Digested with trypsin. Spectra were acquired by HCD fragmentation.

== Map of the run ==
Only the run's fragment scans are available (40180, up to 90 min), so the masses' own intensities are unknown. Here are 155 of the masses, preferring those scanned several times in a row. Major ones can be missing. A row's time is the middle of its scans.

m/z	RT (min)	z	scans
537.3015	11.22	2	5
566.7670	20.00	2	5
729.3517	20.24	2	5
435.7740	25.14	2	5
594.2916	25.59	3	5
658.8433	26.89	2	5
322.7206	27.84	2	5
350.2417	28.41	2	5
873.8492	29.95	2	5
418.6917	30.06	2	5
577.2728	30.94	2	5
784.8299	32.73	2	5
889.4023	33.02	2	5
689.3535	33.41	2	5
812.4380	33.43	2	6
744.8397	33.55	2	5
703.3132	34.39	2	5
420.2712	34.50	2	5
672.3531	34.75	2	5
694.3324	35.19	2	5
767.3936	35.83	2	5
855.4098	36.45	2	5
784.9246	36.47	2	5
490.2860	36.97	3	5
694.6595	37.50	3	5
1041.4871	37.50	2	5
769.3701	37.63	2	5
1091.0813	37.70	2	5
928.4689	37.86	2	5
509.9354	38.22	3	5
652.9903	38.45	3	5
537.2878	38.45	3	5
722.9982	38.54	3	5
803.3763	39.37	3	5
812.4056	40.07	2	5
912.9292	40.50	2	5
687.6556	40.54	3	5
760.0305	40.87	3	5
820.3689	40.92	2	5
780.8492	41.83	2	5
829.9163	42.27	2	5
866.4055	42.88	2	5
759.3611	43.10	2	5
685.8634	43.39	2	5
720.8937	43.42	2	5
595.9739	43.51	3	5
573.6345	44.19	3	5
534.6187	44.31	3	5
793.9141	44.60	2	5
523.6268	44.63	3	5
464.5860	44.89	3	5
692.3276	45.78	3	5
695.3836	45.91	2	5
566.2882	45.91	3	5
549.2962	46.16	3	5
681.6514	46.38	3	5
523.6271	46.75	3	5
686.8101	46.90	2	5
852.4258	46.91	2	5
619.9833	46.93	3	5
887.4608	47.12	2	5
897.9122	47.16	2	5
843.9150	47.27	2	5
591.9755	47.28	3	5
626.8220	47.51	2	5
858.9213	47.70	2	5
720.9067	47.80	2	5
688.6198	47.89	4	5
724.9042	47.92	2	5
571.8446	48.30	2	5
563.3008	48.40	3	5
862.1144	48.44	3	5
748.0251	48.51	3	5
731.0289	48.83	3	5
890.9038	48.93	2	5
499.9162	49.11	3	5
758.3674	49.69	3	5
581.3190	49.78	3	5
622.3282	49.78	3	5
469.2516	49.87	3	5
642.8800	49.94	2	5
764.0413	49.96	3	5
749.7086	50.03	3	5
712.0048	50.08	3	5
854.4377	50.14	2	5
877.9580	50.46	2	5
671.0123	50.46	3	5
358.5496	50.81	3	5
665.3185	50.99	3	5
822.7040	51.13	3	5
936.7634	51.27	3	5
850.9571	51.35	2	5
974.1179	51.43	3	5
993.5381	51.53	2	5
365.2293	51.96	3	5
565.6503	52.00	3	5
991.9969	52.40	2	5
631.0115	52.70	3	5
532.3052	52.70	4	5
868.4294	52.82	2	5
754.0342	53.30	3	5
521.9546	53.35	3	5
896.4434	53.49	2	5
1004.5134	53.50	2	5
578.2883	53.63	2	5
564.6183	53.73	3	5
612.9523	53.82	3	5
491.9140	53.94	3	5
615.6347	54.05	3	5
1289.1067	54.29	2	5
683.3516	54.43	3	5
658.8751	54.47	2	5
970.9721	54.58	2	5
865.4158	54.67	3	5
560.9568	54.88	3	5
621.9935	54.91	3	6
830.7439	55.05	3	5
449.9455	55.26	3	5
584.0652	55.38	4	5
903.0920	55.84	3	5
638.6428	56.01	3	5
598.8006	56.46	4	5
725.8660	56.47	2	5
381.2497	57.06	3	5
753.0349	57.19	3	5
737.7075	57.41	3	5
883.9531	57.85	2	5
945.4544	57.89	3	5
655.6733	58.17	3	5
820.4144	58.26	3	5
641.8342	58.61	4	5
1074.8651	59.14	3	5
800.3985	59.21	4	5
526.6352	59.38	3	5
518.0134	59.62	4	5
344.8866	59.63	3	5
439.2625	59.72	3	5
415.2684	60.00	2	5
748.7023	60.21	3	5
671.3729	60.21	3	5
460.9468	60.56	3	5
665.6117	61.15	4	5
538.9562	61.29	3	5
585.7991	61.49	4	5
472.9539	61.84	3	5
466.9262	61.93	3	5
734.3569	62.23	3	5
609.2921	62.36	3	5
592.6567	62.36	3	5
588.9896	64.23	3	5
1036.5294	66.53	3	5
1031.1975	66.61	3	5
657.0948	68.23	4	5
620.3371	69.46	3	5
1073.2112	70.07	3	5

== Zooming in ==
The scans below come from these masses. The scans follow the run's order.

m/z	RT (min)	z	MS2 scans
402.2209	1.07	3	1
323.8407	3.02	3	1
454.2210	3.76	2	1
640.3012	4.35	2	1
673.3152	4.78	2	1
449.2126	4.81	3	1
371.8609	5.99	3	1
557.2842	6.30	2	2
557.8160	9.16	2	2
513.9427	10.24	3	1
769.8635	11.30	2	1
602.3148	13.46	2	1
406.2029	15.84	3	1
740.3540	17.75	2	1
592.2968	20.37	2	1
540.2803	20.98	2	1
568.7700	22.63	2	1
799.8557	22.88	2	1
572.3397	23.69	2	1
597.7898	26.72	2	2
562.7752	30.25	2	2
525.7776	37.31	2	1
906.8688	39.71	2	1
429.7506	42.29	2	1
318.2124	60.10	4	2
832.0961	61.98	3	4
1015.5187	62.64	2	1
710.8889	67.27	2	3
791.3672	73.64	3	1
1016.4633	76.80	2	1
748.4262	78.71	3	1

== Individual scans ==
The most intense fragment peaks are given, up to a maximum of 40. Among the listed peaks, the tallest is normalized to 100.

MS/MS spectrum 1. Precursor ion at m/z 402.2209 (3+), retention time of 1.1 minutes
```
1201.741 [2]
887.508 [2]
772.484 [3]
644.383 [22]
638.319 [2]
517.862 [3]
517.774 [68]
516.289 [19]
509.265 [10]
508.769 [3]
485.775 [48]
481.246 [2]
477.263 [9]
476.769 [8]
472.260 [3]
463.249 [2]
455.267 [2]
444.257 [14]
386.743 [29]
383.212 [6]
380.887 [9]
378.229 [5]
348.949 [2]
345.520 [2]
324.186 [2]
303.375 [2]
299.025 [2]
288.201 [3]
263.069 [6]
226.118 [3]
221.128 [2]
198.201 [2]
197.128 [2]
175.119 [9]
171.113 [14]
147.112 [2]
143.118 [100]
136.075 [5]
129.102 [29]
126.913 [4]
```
Suggested sequence: GIM[+15.9949]DKKNNIR
Confidence: very strong
Competing matches: none
Interpreted peaks: 143.118: a2, 171.113: b2, 175.119: y1, 263.069: M[+15.9949]D internal, 288.201: y2, 345.520: y8 3+, 378.229: y6-NH3 2+, 380.887: precursor-CH4SO 3+, 383.212: y9 3+, 386.743: y6 2+, 444.257: y7 2+, 485.775: y8-CH4SO 2+, 508.769: y8-H2O 2+, 509.265: y8-NH3 2+, 516.289: y4, 517.774: y8 2+, 644.383: y5, 772.484: y6, 887.508: y7

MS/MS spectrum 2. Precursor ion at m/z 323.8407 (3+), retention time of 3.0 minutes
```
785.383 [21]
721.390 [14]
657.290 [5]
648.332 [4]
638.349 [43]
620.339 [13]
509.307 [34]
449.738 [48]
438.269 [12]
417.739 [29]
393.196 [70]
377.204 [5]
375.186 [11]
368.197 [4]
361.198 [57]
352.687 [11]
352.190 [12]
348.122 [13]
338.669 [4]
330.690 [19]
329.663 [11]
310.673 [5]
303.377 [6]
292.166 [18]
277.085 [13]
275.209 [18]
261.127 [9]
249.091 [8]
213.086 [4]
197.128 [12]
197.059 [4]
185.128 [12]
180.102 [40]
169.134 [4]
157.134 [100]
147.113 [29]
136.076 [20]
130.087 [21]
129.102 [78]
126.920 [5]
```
Suggested sequence: none found

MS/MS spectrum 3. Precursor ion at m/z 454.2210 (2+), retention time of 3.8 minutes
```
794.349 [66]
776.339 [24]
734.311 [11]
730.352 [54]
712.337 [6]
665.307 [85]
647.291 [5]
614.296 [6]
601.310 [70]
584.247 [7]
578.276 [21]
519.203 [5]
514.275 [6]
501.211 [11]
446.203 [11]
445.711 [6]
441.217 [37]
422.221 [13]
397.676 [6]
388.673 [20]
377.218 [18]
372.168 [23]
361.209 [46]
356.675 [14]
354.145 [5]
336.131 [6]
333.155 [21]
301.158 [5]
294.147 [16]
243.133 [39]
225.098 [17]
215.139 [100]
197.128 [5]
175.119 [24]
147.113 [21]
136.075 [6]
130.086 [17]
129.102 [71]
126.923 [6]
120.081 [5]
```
Suggested sequence: IESHFM[+15.9949]K
Confidence: very strong
Competing matches: none
Interpreted peaks: 120.081: imm. F, 129.102: y1-H2O, 130.086: y1-NH3, 147.113: y1, 215.139: a2, 225.098: SH internal, 243.133: b2, 294.147: y2, 301.158: y5-CH4SO 2+, 333.155: y5 2+, 372.168: b6-H2O 2+, 377.218: y3-CH4SO, 388.673: y6-H2O 2+, 397.676: y6 2+, 422.221: precursor-CH4SO 2+, 441.217: y3, 445.711: precursor-NH3 2+, 501.211: ESHF internal, 514.275: y4-CH4SO, 519.203: SHFM[+15.9949] internal, 578.276: y4, 601.310: y5-CH4SO, 614.296: b5, 647.291: y5-H2O, 665.307: y5, 730.352: y6-CH4SO, 776.339: y6-H2O, 794.349: y6

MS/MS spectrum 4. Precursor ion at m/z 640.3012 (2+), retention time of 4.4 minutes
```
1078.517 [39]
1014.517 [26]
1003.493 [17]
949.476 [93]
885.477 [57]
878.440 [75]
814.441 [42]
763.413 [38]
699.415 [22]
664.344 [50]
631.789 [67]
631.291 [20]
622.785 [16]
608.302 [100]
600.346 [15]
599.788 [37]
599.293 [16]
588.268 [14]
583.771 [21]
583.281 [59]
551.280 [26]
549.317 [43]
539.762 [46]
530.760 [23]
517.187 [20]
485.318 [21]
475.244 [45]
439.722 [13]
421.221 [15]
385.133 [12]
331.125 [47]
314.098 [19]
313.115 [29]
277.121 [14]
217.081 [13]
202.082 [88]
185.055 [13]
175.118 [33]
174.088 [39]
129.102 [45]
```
Suggested sequence: NSEADVDKM[+15.9949]VR
Confidence: very strong
Competing matches: none
Interpreted peaks: 174.088: a2, 175.118: y1, 185.055: b2-NH3, 202.082: b2, 217.081: SE internal, 313.115: b3-H2O, 314.098: b3-NH3, 331.125: b3, 385.133: b4-NH3, 421.221: y3, 439.722: y7 2+, 475.244: y8 2+, 485.318: y4-CH4SO, 517.187: b5, 530.760: y9-H2O 2+, 539.762: y9 2+, 549.317: y4, 551.280: y10-CH4SO 2+, 583.281: y10 2+, 600.346: y5-CH4SO, 608.302: precursor-CH4SO 2+, 631.291: precursor-H2O 2+, 631.789: precursor-NH3 2+, 664.344: y5, 699.415: y6-CH4SO, 763.413: y6, 814.441: y7-CH4SO, 878.440: y7, 885.477: y8-CH4SO, 949.476: y8, 1014.517: y9-CH4SO, 1078.517: y9

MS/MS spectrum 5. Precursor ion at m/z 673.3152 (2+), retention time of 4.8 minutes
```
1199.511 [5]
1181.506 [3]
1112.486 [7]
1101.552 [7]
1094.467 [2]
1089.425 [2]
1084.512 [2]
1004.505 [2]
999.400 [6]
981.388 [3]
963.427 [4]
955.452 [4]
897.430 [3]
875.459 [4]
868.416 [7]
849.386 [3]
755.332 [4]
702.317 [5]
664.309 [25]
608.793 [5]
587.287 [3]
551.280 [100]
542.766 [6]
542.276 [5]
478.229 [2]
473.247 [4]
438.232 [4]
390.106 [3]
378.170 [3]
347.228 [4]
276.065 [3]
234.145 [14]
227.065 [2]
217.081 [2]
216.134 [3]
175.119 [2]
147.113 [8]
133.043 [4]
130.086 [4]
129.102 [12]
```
Suggested sequence: EDPEERNELSK
Confidence: very strong
Competing matches: none
Interpreted peaks: 129.102: y1-H2O, 130.086: y1-NH3, 147.113: y1, 216.134: y2-H2O, 217.081: a2, 227.065: b2-H2O, 234.145: y2, 347.228: y3, 438.232: y7 2+, 542.276: y9-H2O 2+, 542.766: y9-NH3 2+, 551.280: y9 2+, 608.793: y10 2+, 664.309: precursor-H2O 2+, 755.332: PEERNE internal, 875.459: y7, 981.388: b8-H2O, 999.400: b8, 1004.505: y8, 1094.467: b9-H2O, 1101.552: y9, 1112.486: b9, 1181.506: b10-H2O, 1199.511: b10

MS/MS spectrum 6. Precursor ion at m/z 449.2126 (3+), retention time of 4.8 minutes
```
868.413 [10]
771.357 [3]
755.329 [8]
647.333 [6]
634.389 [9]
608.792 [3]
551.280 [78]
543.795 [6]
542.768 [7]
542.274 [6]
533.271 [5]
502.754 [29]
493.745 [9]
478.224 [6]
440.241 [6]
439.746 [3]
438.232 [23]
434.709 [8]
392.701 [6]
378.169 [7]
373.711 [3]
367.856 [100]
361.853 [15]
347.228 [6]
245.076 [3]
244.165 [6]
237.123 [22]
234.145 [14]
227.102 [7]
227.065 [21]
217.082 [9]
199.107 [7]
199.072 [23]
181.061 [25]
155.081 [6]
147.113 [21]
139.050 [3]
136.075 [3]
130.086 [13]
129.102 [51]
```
The same neutral mass as scan 5, in a different charge state and at about the same time. The peaks in common include scan 5's y1, y2, y3, y7 2+, y9 2+ and y10 2+.
Suggested sequence: EDPEERNELSK
Confidence: very strong
Competing matches: none
Interpreted peaks: 129.102: y1-H2O, 130.086: y1-NH3, 147.113: y1, 199.107: PE-CO internal, 217.082: a2, 227.065: b2-H2O, 227.102: PE internal, 234.145: y2, 245.076: b2, 347.228: y3, 367.856: y9 3+, 373.711: y6 2+, 438.232: y7 2+, 493.745: y8-H2O 2+, 502.754: y8 2+, 542.274: y9-H2O 2+, 542.768: y9-NH3 2+, 551.280: y9 2+, 608.792: y10 2+, 755.329: PEERNE internal

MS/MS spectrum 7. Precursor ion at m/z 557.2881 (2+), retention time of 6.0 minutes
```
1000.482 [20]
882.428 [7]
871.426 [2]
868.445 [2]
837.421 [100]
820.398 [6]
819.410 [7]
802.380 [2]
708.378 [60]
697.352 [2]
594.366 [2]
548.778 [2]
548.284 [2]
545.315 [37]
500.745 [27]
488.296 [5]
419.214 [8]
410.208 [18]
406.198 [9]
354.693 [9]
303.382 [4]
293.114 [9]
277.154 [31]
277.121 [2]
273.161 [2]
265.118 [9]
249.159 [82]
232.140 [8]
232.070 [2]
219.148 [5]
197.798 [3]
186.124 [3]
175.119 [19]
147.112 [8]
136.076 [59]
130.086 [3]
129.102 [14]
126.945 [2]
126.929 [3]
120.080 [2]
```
Suggested sequence: LYEYGANKR
Confidence: very strong
Competing matches: none
Interpreted peaks: 136.076: imm. Y, 175.119: y1, 249.159: a2, 265.118: YE-CO internal, 273.161: y5 2+, 277.154: b2, 293.114: YE internal, 354.693: y6 2+, 406.198: b3, 410.208: y7-H2O 2+, 419.214: y7 2+, 488.296: y4, 500.745: y8 2+, 545.315: y5, 548.284: precursor-H2O 2+, 548.778: precursor-NH3 2+, 708.378: y6, 819.410: y7-H2O, 820.398: y7-NH3, 837.421: y7, 1000.482: y8

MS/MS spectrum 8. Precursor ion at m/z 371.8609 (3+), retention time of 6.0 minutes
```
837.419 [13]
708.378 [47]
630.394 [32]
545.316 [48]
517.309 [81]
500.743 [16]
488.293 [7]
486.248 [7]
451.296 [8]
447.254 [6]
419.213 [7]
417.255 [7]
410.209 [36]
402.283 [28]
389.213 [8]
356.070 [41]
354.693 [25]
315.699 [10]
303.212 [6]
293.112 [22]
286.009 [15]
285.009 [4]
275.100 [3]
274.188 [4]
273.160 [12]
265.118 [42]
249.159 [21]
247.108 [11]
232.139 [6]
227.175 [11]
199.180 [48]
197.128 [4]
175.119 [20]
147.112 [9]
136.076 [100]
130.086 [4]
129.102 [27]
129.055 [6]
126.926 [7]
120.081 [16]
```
Same neutral mass as scan 7, at another charge and at about the same time. The peaks in common include that scan's y4, y5, y5 2+, y6, y6 2+, y7, y7 2+ and y8 2+.
Suggested sequence: LYEYGANKR
Confidence: very strong
Competing matches: none
Interpreted peaks: 136.076: imm. Y, 175.119: y1, 249.159: a2, 265.118: YE-CO internal, 273.160: y5 2+, 275.100: YE-H2O internal, 293.112: YE internal, 303.212: y2, 354.693: y6 2+, 410.209: y7-H2O 2+, 417.255: y3, 419.213: y7 2+, 488.293: y4, 500.743: y8 2+, 545.316: y5, 708.378: y6, 837.419: y7

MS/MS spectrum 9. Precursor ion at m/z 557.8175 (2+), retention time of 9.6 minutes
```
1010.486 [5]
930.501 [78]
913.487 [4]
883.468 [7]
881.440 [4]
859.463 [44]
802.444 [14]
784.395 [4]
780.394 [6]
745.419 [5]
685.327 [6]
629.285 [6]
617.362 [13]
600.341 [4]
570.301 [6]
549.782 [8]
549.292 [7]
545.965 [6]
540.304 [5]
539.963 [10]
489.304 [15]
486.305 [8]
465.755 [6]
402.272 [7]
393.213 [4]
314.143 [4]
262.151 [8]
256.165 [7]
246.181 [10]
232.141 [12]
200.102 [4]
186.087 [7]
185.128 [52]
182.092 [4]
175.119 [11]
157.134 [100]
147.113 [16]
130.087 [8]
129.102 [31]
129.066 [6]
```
Suggested sequence: AIAGGQQSGVVK
Confidence: strong
Competing matches: none
Interpreted peaks: 129.066: AG internal, 129.102: y1-H2O, 130.087: y1-NH3, 147.113: y1, 157.134: a2, 185.128: b2, 186.087: GQ internal, 246.181: y2, 256.165: b3, 314.143: GQQ internal, 393.213: y8-NH3 2+, 402.272: y4, 465.755: y10 2+, 489.304: y5, 600.341: y6-NH3, 617.362: y6, 745.419: y7, 802.444: y8, 859.463: y9, 930.501: y10

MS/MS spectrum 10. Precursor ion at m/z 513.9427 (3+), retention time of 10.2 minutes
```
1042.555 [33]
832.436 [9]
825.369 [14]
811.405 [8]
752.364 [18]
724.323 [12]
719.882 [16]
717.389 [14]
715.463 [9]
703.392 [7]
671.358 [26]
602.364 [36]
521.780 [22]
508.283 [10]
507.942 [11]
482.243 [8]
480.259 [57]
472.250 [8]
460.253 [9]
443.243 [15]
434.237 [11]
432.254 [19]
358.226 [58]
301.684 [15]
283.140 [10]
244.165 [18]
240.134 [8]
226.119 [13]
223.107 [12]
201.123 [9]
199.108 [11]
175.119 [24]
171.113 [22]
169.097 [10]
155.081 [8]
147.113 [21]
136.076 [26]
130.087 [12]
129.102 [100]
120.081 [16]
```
Suggested sequence: TPGNKPDDLGLKER
Confidence: very strong
Competing matches: none
Interpreted peaks: 155.081: PG internal, 171.113: a2, 175.119: y1, 199.108: b2, 301.684: y5 2+, 358.226: y6 2+, 432.254: y3, 480.259: b5-H2O, 507.942: precursor-H2O 3+, 521.780: y9 2+, 602.364: y5, 671.358: y12 2+, 719.882: y13 2+, 825.369: b8, 1042.555: y9

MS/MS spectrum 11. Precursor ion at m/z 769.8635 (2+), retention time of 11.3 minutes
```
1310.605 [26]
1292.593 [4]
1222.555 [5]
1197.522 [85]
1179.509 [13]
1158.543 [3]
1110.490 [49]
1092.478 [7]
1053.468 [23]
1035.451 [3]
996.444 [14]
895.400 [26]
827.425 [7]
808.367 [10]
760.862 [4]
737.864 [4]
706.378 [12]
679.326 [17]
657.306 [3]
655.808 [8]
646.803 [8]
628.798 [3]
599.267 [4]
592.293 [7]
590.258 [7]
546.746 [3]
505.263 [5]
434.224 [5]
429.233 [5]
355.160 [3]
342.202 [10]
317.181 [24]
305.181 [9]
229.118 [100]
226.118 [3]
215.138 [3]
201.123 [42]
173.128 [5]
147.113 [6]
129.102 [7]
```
Suggested sequence: VEISGGTSESSAEGTK
Confidence: very strong
Competing matches: none
Interpreted peaks: 129.102: y1-H2O, 147.113: y1, 201.123: a2, 229.118: b2, 305.181: y3, 342.202: b3, 429.233: b4, 434.224: y4, 505.263: y5, 546.746: y12-H2O 2+, 590.258: y13-H2O 2+, 592.293: y6, 599.267: y13 2+, 646.803: y14-H2O 2+, 655.808: y14 2+, 679.326: y7, 760.862: precursor-H2O 2+, 808.367: y8, 895.400: y9, 996.444: y10, 1035.451: y11-H2O, 1053.468: y11, 1092.478: y12-H2O, 1110.490: y12, 1179.509: y13-H2O, 1197.522: y13, 1292.593: y14-H2O, 1310.605: y14

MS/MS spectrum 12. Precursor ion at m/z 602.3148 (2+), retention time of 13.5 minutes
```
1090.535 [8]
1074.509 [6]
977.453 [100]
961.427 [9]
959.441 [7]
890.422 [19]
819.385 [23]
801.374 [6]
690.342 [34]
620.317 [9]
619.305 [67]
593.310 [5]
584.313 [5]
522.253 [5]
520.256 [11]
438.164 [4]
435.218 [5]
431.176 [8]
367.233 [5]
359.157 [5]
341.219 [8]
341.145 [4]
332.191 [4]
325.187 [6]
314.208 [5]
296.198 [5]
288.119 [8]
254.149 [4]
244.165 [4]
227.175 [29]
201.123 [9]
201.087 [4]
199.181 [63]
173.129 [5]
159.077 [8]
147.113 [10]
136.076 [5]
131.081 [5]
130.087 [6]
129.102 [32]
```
Suggested sequence: ILSAEAPSGSGSK
Confidence: very strong
Competing matches: none
Interpreted peaks: 129.102: y1-H2O, 130.087: y1-NH3, 131.081: SA-CO internal, 147.113: y1, 159.077: SA internal, 173.129: LS-CO internal, 199.181: a2, 201.087: AE internal, 201.123: LS internal, 227.175: b2, 288.119: SAE internal, 296.198: b3-H2O, 314.208: b3, 359.157: SAEA internal, 367.233: b4-H2O, 435.218: y5, 522.253: y6, 593.310: precursor-H2O 2+, 619.305: y7, 690.342: y8, 801.374: y9-H2O, 819.385: y9, 890.422: y10, 959.441: y11-H2O, 977.453: y11, 1090.535: y12

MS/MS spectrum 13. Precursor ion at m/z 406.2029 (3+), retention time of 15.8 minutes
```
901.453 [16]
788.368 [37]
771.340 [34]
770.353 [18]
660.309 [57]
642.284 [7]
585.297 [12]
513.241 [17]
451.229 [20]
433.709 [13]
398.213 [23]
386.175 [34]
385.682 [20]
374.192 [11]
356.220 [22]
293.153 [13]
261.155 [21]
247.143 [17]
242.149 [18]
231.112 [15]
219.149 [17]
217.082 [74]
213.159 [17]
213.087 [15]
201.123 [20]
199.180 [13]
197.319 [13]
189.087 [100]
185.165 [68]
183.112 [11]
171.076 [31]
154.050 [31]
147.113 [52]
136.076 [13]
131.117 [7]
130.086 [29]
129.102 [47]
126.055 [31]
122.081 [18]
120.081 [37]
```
Suggested sequence: SEVLQFDHNK
Confidence: very strong
Competing matches: none
Interpreted peaks: 120.081: imm. F, 129.102: y1-H2O, 130.086: y1-NH3, 147.113: y1, 185.165: VL-CO internal, 189.087: a2, 213.159: VL internal, 217.082: b2, 242.149: LQ internal, 261.155: y2, 385.682: y6-H2O 2+, 386.175: y6-NH3 2+, 398.213: y3, 451.229: y7 2+, 513.241: y4, 660.309: y5, 770.353: y6-H2O, 771.340: y6-NH3, 788.368: y6, 901.453: y7

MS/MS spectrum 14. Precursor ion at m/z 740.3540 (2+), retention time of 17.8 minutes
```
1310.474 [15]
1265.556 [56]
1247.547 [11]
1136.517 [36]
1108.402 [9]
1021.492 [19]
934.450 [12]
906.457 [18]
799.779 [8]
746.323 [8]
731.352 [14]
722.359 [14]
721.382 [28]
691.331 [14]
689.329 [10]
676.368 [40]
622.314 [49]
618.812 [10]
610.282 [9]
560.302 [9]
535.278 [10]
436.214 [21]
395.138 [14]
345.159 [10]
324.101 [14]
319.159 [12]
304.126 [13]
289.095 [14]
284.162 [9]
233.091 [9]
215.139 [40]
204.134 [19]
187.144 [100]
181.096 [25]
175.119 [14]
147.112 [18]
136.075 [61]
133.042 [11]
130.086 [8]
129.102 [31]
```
Suggested sequence: TIEDDGQVSVSSSR
Confidence: strong
Competing matches: none
Interpreted peaks: 175.119: y1, 187.144: a2, 215.139: b2, 436.214: y4, 535.278: y5, 622.314: y6, 721.382: y7, 906.457: y9, 1021.492: y10, 1136.517: y11, 1247.547: y12-H2O, 1265.556: y12

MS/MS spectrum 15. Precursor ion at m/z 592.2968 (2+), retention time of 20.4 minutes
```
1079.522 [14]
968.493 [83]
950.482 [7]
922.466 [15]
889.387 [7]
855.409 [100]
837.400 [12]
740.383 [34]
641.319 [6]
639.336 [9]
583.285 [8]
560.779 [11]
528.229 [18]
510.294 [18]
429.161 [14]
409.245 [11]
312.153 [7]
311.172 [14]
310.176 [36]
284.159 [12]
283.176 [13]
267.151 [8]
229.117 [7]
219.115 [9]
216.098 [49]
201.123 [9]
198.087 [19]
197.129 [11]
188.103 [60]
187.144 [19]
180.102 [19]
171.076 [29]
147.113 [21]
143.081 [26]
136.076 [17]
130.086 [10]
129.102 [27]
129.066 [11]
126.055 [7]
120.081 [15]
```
Suggested sequence: NTLDTETVYK
Confidence: very strong
Competing matches: none
Interpreted peaks: 129.102: y1-H2O, 130.086: y1-NH3, 136.076: imm. Y, 147.113: y1, 188.103: a2, 198.087: b2-H2O, 201.123: TV internal, 216.098: b2, 229.117: LD internal, 310.176: y2, 311.172: b3-H2O, 312.153: b3-NH3, 409.245: y3, 510.294: y4, 528.229: b5-NH3, 583.285: precursor-H2O 2+, 639.336: y5, 740.383: y6, 837.400: y7-H2O, 855.409: y7, 950.482: y8-H2O, 968.493: y8

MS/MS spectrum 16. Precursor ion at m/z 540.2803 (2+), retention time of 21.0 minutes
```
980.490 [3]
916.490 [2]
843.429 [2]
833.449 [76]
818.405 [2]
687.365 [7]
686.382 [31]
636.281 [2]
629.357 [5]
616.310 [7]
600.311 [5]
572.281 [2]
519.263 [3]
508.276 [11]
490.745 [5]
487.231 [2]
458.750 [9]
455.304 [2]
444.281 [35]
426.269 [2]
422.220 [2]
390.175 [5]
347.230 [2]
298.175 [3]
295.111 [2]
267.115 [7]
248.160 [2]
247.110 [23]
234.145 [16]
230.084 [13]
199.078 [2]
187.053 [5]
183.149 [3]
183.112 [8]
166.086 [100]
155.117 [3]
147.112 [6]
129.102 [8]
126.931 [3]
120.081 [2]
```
Suggested sequence: VM[+15.9949]FGGQPISK
Confidence: very strong
Competing matches: none
Interpreted peaks: 120.081: imm. F, 129.102: y1-H2O, 147.112: y1, 183.112: b2-CH4SO, 234.145: y2, 247.110: b2, 267.115: M[+15.9949]F-CO internal, 295.111: M[+15.9949]F internal, 298.175: PIS internal, 347.230: y3, 390.175: FGGQ internal, 426.269: y4-H2O, 444.281: y4, 458.750: y9-CH4SO 2+, 490.745: y9 2+, 572.281: b6-CH4SO, 629.357: y6, 636.281: b6, 686.382: y7, 833.449: y8, 916.490: y9-CH4SO, 980.490: y9

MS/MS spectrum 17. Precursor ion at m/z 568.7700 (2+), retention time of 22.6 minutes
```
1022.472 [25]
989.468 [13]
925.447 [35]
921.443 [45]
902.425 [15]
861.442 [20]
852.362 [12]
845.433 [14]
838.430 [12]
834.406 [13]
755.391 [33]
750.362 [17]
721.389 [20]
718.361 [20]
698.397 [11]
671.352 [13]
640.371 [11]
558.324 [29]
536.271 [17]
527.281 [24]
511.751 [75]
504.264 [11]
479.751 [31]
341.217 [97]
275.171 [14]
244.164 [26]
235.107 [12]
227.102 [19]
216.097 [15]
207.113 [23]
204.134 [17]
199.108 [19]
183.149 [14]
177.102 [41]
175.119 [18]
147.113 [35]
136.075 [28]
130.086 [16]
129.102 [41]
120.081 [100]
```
Suggested sequence: FSM[+15.9949]DLGEPPK
Confidence: very strong
Competing matches: none
Interpreted peaks: 120.081: imm. F, 129.102: y1-H2O, 130.086: y1-NH3, 147.113: y1, 207.113: a2, 235.107: b2, 244.164: y2, 341.217: y3, 527.281: y5, 640.371: y6, 755.391: y7, 838.430: y8-CH4SO, 902.425: y8, 989.468: y9

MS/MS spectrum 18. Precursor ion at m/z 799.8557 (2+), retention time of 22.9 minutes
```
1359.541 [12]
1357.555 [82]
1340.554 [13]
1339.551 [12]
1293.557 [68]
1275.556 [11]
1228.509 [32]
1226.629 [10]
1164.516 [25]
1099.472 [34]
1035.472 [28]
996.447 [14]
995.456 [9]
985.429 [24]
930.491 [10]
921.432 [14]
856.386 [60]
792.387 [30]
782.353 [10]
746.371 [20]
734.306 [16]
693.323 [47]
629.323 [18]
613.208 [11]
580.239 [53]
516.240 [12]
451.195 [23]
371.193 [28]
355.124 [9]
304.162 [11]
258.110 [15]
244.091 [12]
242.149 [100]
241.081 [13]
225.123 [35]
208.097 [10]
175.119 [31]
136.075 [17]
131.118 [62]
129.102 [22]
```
Suggested sequence: LQEENEYLEM[+15.9949]ER
Confidence: very strong
Competing matches: none
Interpreted peaks: 136.075: imm. Y, 175.119: y1, 225.123: b2-NH3, 242.149: b2, 244.091: EN internal, 258.110: QE internal, 304.162: y2, 371.193: b3, 451.195: y3, 516.240: y4-CH4SO, 580.239: y4, 629.323: y5-CH4SO, 693.323: y5, 734.306: y11-H2O 2+, 792.387: y6-CH4SO, 856.386: y6, 921.432: y7-CH4SO, 985.429: y7, 1035.472: y8-CH4SO, 1099.472: y8, 1164.516: y9-CH4SO, 1228.509: y9, 1293.557: y10-CH4SO, 1339.551: y10-H2O, 1340.554: y10-H2O isotope, 1357.555: y10

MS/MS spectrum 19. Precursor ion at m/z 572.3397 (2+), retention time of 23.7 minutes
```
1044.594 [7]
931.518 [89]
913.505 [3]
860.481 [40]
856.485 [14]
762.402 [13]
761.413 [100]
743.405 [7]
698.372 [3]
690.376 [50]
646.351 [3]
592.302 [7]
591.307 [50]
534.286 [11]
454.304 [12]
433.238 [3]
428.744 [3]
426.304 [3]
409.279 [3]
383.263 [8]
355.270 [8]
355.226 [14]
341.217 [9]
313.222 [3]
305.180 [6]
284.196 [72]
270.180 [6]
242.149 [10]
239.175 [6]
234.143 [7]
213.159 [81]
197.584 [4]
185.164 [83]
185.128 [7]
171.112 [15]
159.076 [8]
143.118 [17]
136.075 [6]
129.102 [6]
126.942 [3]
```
Suggested sequence: VLAVAVGTQASK
Confidence: very strong
Competing matches: none
Interpreted peaks: 129.102: y1-H2O, 143.118: AV-CO internal, 159.076: GT internal, 171.112: AV internal, 185.128: LA internal, 185.164: a2, 213.159: b2, 234.143: y2, 242.149: AVA internal, 270.180: VAV internal, 284.196: b3, 305.180: y3, 341.217: AVAV internal, 355.270: a4, 383.263: b4, 426.304: a5, 433.238: y4, 454.304: b5, 534.286: y5, 591.307: y6, 690.376: y7, 743.405: y8-H2O, 761.413: y8, 860.481: y9, 913.505: y10-H2O, 931.518: y10, 1044.594: y11

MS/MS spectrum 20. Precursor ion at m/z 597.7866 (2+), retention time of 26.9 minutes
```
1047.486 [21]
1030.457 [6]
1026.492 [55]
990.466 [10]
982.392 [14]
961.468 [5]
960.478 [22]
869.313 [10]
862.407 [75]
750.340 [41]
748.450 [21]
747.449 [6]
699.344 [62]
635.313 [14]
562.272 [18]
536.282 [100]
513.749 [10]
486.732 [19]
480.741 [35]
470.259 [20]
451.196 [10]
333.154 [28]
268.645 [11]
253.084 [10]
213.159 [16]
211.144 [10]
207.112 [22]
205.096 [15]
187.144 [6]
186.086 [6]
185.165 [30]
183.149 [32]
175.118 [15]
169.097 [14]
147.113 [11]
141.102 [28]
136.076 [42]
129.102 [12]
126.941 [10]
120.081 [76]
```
Suggested sequence: FGQYYPYTR
Confidence: strong
Competing matches: none
Interpreted peaks: 120.081: imm. F, 136.076: imm. Y, 175.118: y1, 186.086: GQ internal, 205.096: b2, 268.645: y4 2+, 333.154: b3, 486.732: y7-H2O 2+, 536.282: y4, 699.344: y5, 862.407: y6, 990.466: y7, 1030.457: y8-NH3, 1047.486: y8

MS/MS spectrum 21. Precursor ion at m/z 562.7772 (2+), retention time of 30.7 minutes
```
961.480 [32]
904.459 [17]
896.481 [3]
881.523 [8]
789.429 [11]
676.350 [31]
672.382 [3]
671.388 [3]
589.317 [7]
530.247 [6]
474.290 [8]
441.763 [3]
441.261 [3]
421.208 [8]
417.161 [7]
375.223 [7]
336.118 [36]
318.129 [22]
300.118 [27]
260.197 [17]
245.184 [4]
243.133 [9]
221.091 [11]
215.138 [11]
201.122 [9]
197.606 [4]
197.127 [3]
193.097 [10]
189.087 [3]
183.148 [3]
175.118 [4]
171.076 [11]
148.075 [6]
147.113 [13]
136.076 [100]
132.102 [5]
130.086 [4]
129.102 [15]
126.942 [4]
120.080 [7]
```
Suggested sequence: YGDISDVDLK
Confidence: very strong
Competing matches: none
Interpreted peaks: 129.102: y1-H2O, 130.086: y1-NH3, 136.076: imm. Y, 147.113: y1, 193.097: a2, 201.122: IS internal, 221.091: b2, 260.197: y2, 336.118: b3, 375.223: y3, 417.161: SDVD internal, 474.290: y4, 589.317: y5, 676.350: y6, 789.429: y7, 904.459: y8, 961.480: y9

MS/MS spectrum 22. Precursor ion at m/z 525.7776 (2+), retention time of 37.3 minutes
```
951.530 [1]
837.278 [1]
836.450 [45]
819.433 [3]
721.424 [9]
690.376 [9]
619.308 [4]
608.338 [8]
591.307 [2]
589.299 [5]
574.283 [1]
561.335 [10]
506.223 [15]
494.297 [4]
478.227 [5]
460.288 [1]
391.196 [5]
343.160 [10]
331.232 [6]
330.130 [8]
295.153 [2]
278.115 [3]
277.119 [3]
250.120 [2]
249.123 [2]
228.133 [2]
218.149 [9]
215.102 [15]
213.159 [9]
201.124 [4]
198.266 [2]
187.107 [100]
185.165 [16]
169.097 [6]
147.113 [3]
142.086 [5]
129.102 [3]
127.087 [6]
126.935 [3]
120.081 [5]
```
Suggested sequence: DVDLNYIAK
Confidence: very strong
Competing matches: none
Interpreted peaks: 129.102: y1-H2O, 147.113: y1, 187.107: a2, 201.124: y2-NH3, 215.102: b2, 218.149: y2, 228.133: LN internal, 250.120: NY-CO internal, 278.115: NY internal, 330.130: b3, 331.232: y3, 343.160: DLN internal, 391.196: LNY internal, 494.297: y4, 506.223: DLNY internal, 591.307: y5-NH3, 608.338: y5, 721.424: y6, 836.450: y7

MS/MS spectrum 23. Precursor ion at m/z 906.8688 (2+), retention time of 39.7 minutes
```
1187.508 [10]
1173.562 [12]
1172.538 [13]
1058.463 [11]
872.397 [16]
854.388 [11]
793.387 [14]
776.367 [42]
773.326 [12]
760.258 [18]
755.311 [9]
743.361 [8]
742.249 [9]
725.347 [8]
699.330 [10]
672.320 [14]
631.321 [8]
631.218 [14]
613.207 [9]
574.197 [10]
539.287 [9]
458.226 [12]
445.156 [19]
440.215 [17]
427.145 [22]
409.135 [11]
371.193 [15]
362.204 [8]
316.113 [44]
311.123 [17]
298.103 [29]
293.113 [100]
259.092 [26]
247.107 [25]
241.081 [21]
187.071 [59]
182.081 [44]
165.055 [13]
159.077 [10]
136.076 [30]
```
Suggested sequence: VGVDSVDAEGEEEGEEY
Confidence: very strong
Competing matches: none
Interpreted peaks: 136.076: imm. Y, 159.077: DA-CO internal, 182.081: y1, 187.071: DA internal, 241.081: EE-H2O internal, 259.092: EE internal, 293.113: y2-H2O, 298.103: DAE-H2O internal, 311.123: y2, 316.113: DAE internal, 371.193: b4, 440.215: b5-H2O, 445.156: EGEE internal, 458.226: b5, 539.287: b6-H2O, 672.320: b7, 725.347: b8-H2O, 743.361: b8, 854.388: b9-H2O, 872.397: b9, 1058.463: b11, 1187.508: b12

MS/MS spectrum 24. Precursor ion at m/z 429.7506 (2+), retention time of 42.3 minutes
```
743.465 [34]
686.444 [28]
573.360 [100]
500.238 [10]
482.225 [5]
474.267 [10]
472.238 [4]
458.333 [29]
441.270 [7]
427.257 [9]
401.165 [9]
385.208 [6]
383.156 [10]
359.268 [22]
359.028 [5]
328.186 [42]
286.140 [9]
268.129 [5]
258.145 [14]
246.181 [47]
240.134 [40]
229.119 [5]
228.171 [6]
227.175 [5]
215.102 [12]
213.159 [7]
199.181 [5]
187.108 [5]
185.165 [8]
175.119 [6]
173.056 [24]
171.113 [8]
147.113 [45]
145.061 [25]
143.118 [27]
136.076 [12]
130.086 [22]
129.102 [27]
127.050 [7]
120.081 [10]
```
Suggested sequence: GEVDVVIK
Confidence: very weak
Competing matches: ADVVDLVK, very weak; DPSTVLVK, very weak
More than one sequence is compatible with the scan.
Interpreted peaks for the leading candidate: 129.102: y1-H2O, 130.086: y1-NH3, 147.113: y1, 258.145: a3, 268.129: b3-H2O, 286.140: b3, 359.268: y3, 383.156: b4-H2O, 401.165: b4, 427.257: DVVI internal, 458.333: y4, 472.238: a5, 482.225: b5-H2O, 500.238: b5, 573.360: y5

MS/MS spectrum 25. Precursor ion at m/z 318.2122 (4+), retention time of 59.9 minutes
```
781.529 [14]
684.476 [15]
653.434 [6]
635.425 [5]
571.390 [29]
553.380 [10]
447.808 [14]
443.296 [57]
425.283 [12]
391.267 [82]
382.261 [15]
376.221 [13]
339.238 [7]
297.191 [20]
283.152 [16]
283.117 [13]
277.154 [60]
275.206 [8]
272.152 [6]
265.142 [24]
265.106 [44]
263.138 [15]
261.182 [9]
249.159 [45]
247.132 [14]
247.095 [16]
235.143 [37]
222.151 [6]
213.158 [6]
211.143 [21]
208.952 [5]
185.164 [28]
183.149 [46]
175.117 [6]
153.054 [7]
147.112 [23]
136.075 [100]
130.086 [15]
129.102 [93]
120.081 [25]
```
Suggested sequence: LYVLPIKPAKK
Confidence: moderate
Competing matches: LYVLPLKPAKK, very weak
Leucine and isoleucine cannot be told apart here.
Interpreted peaks for the leading candidate: 129.102: y1-H2O, 130.086: y1-NH3, 136.075: imm. Y, 147.112: y1, 183.149: LP-CO internal, 185.164: VL-CO internal, 211.143: LP internal, 213.158: VL internal, 222.151: y4 2+, 235.143: YV-CO internal, 249.159: a2, 261.182: y7 3+, 263.138: YV internal, 275.206: y2, 277.154: b2, 297.191: KPA internal, 339.238: PIK internal, 376.221: b3, 391.267: y7 2+, 425.283: y4-H2O, 443.296: y4, 447.808: y8 2+, 571.390: y5, 635.425: PIKPAK internal, 684.476: y6, 781.529: y7

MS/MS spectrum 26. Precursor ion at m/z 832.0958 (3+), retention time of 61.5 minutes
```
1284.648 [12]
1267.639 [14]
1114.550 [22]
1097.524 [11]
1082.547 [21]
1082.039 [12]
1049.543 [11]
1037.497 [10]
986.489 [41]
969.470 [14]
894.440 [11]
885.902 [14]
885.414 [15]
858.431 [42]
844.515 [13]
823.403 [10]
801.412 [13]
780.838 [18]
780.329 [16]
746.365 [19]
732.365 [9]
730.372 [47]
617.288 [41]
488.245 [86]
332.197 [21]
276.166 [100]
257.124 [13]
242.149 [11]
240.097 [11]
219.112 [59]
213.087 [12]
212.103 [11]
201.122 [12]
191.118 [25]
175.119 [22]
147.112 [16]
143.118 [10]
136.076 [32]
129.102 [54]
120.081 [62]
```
Suggested sequence: FAIFTKPNYQGLQQQLEPDTR
Confidence: very strong
Competing matches: none
Interpreted peaks: 120.081: imm. F, 136.076: imm. Y, 175.119: y1, 191.118: a2, 212.103: PN internal, 213.087: PD internal, 219.112: b2, 242.149: LQ internal, 257.124: QQ internal, 276.166: y2, 332.197: b3, 488.245: y4, 617.288: y5, 730.372: y6, 858.431: y7, 969.470: y8-NH3, 986.489: y8, 1082.039: y18 2+, 1082.547: y18 2+ isotope, 1097.524: y9-NH3, 1114.550: y9, 1267.639: b11, 1284.648: y11

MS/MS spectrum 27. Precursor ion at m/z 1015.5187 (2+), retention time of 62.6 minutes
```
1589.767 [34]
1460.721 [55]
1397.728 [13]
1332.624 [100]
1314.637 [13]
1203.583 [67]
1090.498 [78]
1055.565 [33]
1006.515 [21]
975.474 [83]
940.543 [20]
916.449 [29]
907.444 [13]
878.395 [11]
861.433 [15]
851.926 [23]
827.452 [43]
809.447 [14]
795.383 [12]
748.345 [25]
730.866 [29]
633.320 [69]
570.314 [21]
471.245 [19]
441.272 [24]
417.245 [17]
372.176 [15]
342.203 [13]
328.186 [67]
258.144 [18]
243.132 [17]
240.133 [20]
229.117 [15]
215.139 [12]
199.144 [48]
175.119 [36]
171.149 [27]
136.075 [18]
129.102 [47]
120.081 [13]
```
Suggested sequence: no peptide assigned

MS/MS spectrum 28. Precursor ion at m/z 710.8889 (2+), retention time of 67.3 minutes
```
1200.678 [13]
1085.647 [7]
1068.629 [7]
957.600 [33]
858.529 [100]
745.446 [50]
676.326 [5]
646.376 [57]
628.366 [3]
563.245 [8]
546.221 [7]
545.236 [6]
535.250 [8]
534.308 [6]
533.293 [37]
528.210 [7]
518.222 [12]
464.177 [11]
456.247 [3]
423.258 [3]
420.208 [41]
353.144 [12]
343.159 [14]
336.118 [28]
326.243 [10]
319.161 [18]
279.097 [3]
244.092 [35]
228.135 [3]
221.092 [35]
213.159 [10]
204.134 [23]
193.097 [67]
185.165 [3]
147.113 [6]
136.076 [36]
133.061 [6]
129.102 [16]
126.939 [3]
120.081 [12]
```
Suggested sequence: GYDQVLVLLTDGK
Confidence: very strong
Competing matches: none
Interpreted peaks: 129.102: y1-H2O, 136.076: imm. Y, 147.113: y1, 185.165: VL-CO internal, 193.097: a2, 204.134: y2, 213.159: VL internal, 221.092: b2, 228.135: QV internal, 244.092: DQ internal, 279.097: YD internal, 319.161: y3, 326.243: LVL internal, 336.118: b3, 343.159: DQV internal, 420.208: y4, 456.247: DQVL internal, 464.177: b4, 533.293: y5, 535.250: a5, 545.236: b5-H2O, 546.221: b5-NH3, 563.245: b5, 628.366: y6-H2O, 646.376: y6, 676.326: b6, 745.446: y7, 858.529: y8, 957.600: y9, 1068.629: y10-NH3, 1085.647: y10, 1200.678: y11

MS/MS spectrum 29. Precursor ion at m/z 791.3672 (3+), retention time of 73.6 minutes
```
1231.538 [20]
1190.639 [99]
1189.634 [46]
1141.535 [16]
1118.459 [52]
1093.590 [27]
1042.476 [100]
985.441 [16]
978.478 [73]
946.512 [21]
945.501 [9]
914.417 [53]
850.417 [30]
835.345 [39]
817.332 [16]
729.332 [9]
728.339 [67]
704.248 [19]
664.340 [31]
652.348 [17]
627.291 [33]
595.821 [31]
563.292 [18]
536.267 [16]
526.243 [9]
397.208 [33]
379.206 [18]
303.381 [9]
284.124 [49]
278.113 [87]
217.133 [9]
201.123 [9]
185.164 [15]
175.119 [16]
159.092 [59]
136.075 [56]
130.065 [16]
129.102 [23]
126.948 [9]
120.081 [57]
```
Suggested sequence: ISEDDQFPGELVGAWTTM[+15.9949]FGR
Confidence: very strong
Competing matches: none
Interpreted peaks: 120.081: imm. F, 159.092: imm. W, 175.119: y1, 201.123: b2, 284.124: PGE internal, 379.206: y3, 397.208: PGEL internal, 526.243: y4, 563.292: y5-CH4SO, 627.291: y5, 664.340: y6-CH4SO, 728.339: y6, 817.332: b7-H2O, 835.345: b7, 850.417: y7-CH4SO, 914.417: y7, 978.478: y9-CH4SO, 1042.476: y9, 1118.459: b10, 1141.535: y10, 1231.538: b11

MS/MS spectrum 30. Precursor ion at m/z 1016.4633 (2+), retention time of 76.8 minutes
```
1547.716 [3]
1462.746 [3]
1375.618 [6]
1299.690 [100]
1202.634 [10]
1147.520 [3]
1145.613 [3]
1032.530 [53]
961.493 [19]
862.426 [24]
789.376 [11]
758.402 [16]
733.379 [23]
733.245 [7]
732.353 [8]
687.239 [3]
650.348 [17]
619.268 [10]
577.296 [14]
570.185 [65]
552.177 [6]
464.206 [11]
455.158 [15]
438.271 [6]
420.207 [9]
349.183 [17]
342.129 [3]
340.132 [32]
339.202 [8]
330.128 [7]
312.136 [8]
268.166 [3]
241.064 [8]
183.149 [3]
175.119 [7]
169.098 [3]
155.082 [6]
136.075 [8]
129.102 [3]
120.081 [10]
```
Suggested sequence: C[+39.9949]PVDDYPGIAVEGVLDSSR
Confidence: weak
Competing matches: none
Interpreted peaks: 136.075: imm. Y, 155.082: PG internal, 175.119: y1, 241.064: b2, 268.166: PGI internal, 312.136: a3, 330.128: VDD internal, 339.202: PGIA internal, 340.132: b3, 349.183: y3, 438.271: PGIAV internal, 455.158: b4, 464.206: y4, 552.177: b5-H2O, 570.185: b5, 577.296: y5, 650.348: y13 2+, 733.245: b6, 733.379: y7, 862.426: y8, 961.493: y9, 1032.530: y10, 1145.613: y11, 1202.634: y12, 1299.690: y13, 1462.746: y14

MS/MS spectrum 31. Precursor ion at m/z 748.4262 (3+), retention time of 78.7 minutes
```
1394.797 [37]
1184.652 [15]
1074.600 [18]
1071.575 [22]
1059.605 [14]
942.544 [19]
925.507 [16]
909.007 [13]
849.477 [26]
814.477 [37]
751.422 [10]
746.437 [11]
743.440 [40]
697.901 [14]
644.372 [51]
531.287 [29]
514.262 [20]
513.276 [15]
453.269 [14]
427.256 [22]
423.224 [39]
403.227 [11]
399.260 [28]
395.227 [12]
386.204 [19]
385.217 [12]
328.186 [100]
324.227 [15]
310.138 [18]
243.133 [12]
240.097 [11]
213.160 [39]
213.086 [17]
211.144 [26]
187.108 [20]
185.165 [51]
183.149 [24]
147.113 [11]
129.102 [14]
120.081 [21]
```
Suggested sequence: LVDVPDPLPILEQAVIQQQK
Confidence: very strong
Competing matches: none
Interpreted peaks: 129.102: y1-H2O, 147.113: y1, 183.149: PL-CO internal, 185.165: a2, 211.144: PL internal, 213.086: PD internal, 213.160: b2, 243.133: LE internal, 310.138: PDP internal, 324.227: LPI internal, 328.186: b3, 385.217: y3-H2O, 386.204: y3-NH3, 399.260: a4, 403.227: y3, 423.224: PDPL internal, 427.256: b4, 453.269: PILE internal, 513.276: y4-H2O, 514.262: y4-NH3, 531.287: y4, 644.372: y5, 697.901: y12 2+, 743.440: y6, 814.477: y7, 849.477: b8, 909.007: y16 2+, 925.507: y8-NH3, 942.544: y8, 1059.605: b10, 1071.575: y9, 1184.652: y10, 1394.797: y12

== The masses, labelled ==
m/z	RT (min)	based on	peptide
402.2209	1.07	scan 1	GIM[+15.9949]DKKNNIR
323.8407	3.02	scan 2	unlabelled
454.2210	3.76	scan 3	IESHFM[+15.9949]K
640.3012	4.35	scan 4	NSEADVDKM[+15.9949]VR
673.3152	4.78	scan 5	EDPEERNELSK
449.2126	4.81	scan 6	EDPEERNELSK
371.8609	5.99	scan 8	LYEYGANKR
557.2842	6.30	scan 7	LYEYGANKR
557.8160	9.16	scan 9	AIAGGQQSGVVK
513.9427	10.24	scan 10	TPGNKPDDLGLKER
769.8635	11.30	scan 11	VEISGGTSESSAEGTK
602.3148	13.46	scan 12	ILSAEAPSGSGSK
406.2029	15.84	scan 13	SEVLQFDHNK
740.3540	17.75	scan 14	TIEDDGQVSVSSSR
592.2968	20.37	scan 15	NTLDTETVYK
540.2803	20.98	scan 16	VM[+15.9949]FGGQPISK
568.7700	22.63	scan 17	FSM[+15.9949]DLGEPPK
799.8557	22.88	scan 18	LQEENEYLEM[+15.9949]ER
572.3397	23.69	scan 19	VLAVAVGTQASK
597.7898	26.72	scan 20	FGQYYPYTR
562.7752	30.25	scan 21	YGDISDVDLK
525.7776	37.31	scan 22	DVDLNYIAK
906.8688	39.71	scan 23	VGVDSVDAEGEEEGEEY
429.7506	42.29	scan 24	GEVDVVIK (only a guess)
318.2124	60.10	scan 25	LYVLPIKPAKK (I or L uncertain)
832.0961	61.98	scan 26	FAIFTKPNYQGLQQQLEPDTR
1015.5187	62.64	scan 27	unlabelled
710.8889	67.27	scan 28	GYDQVLVLLTDGK
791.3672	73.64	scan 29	ISEDDQFPGELVGAWTTM[+15.9949]FGR
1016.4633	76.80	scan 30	C[+39.9949]PVDDYPGIAVEGVLDSSR (only a guess)
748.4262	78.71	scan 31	LVDVPDPLPILEQAVIQQQK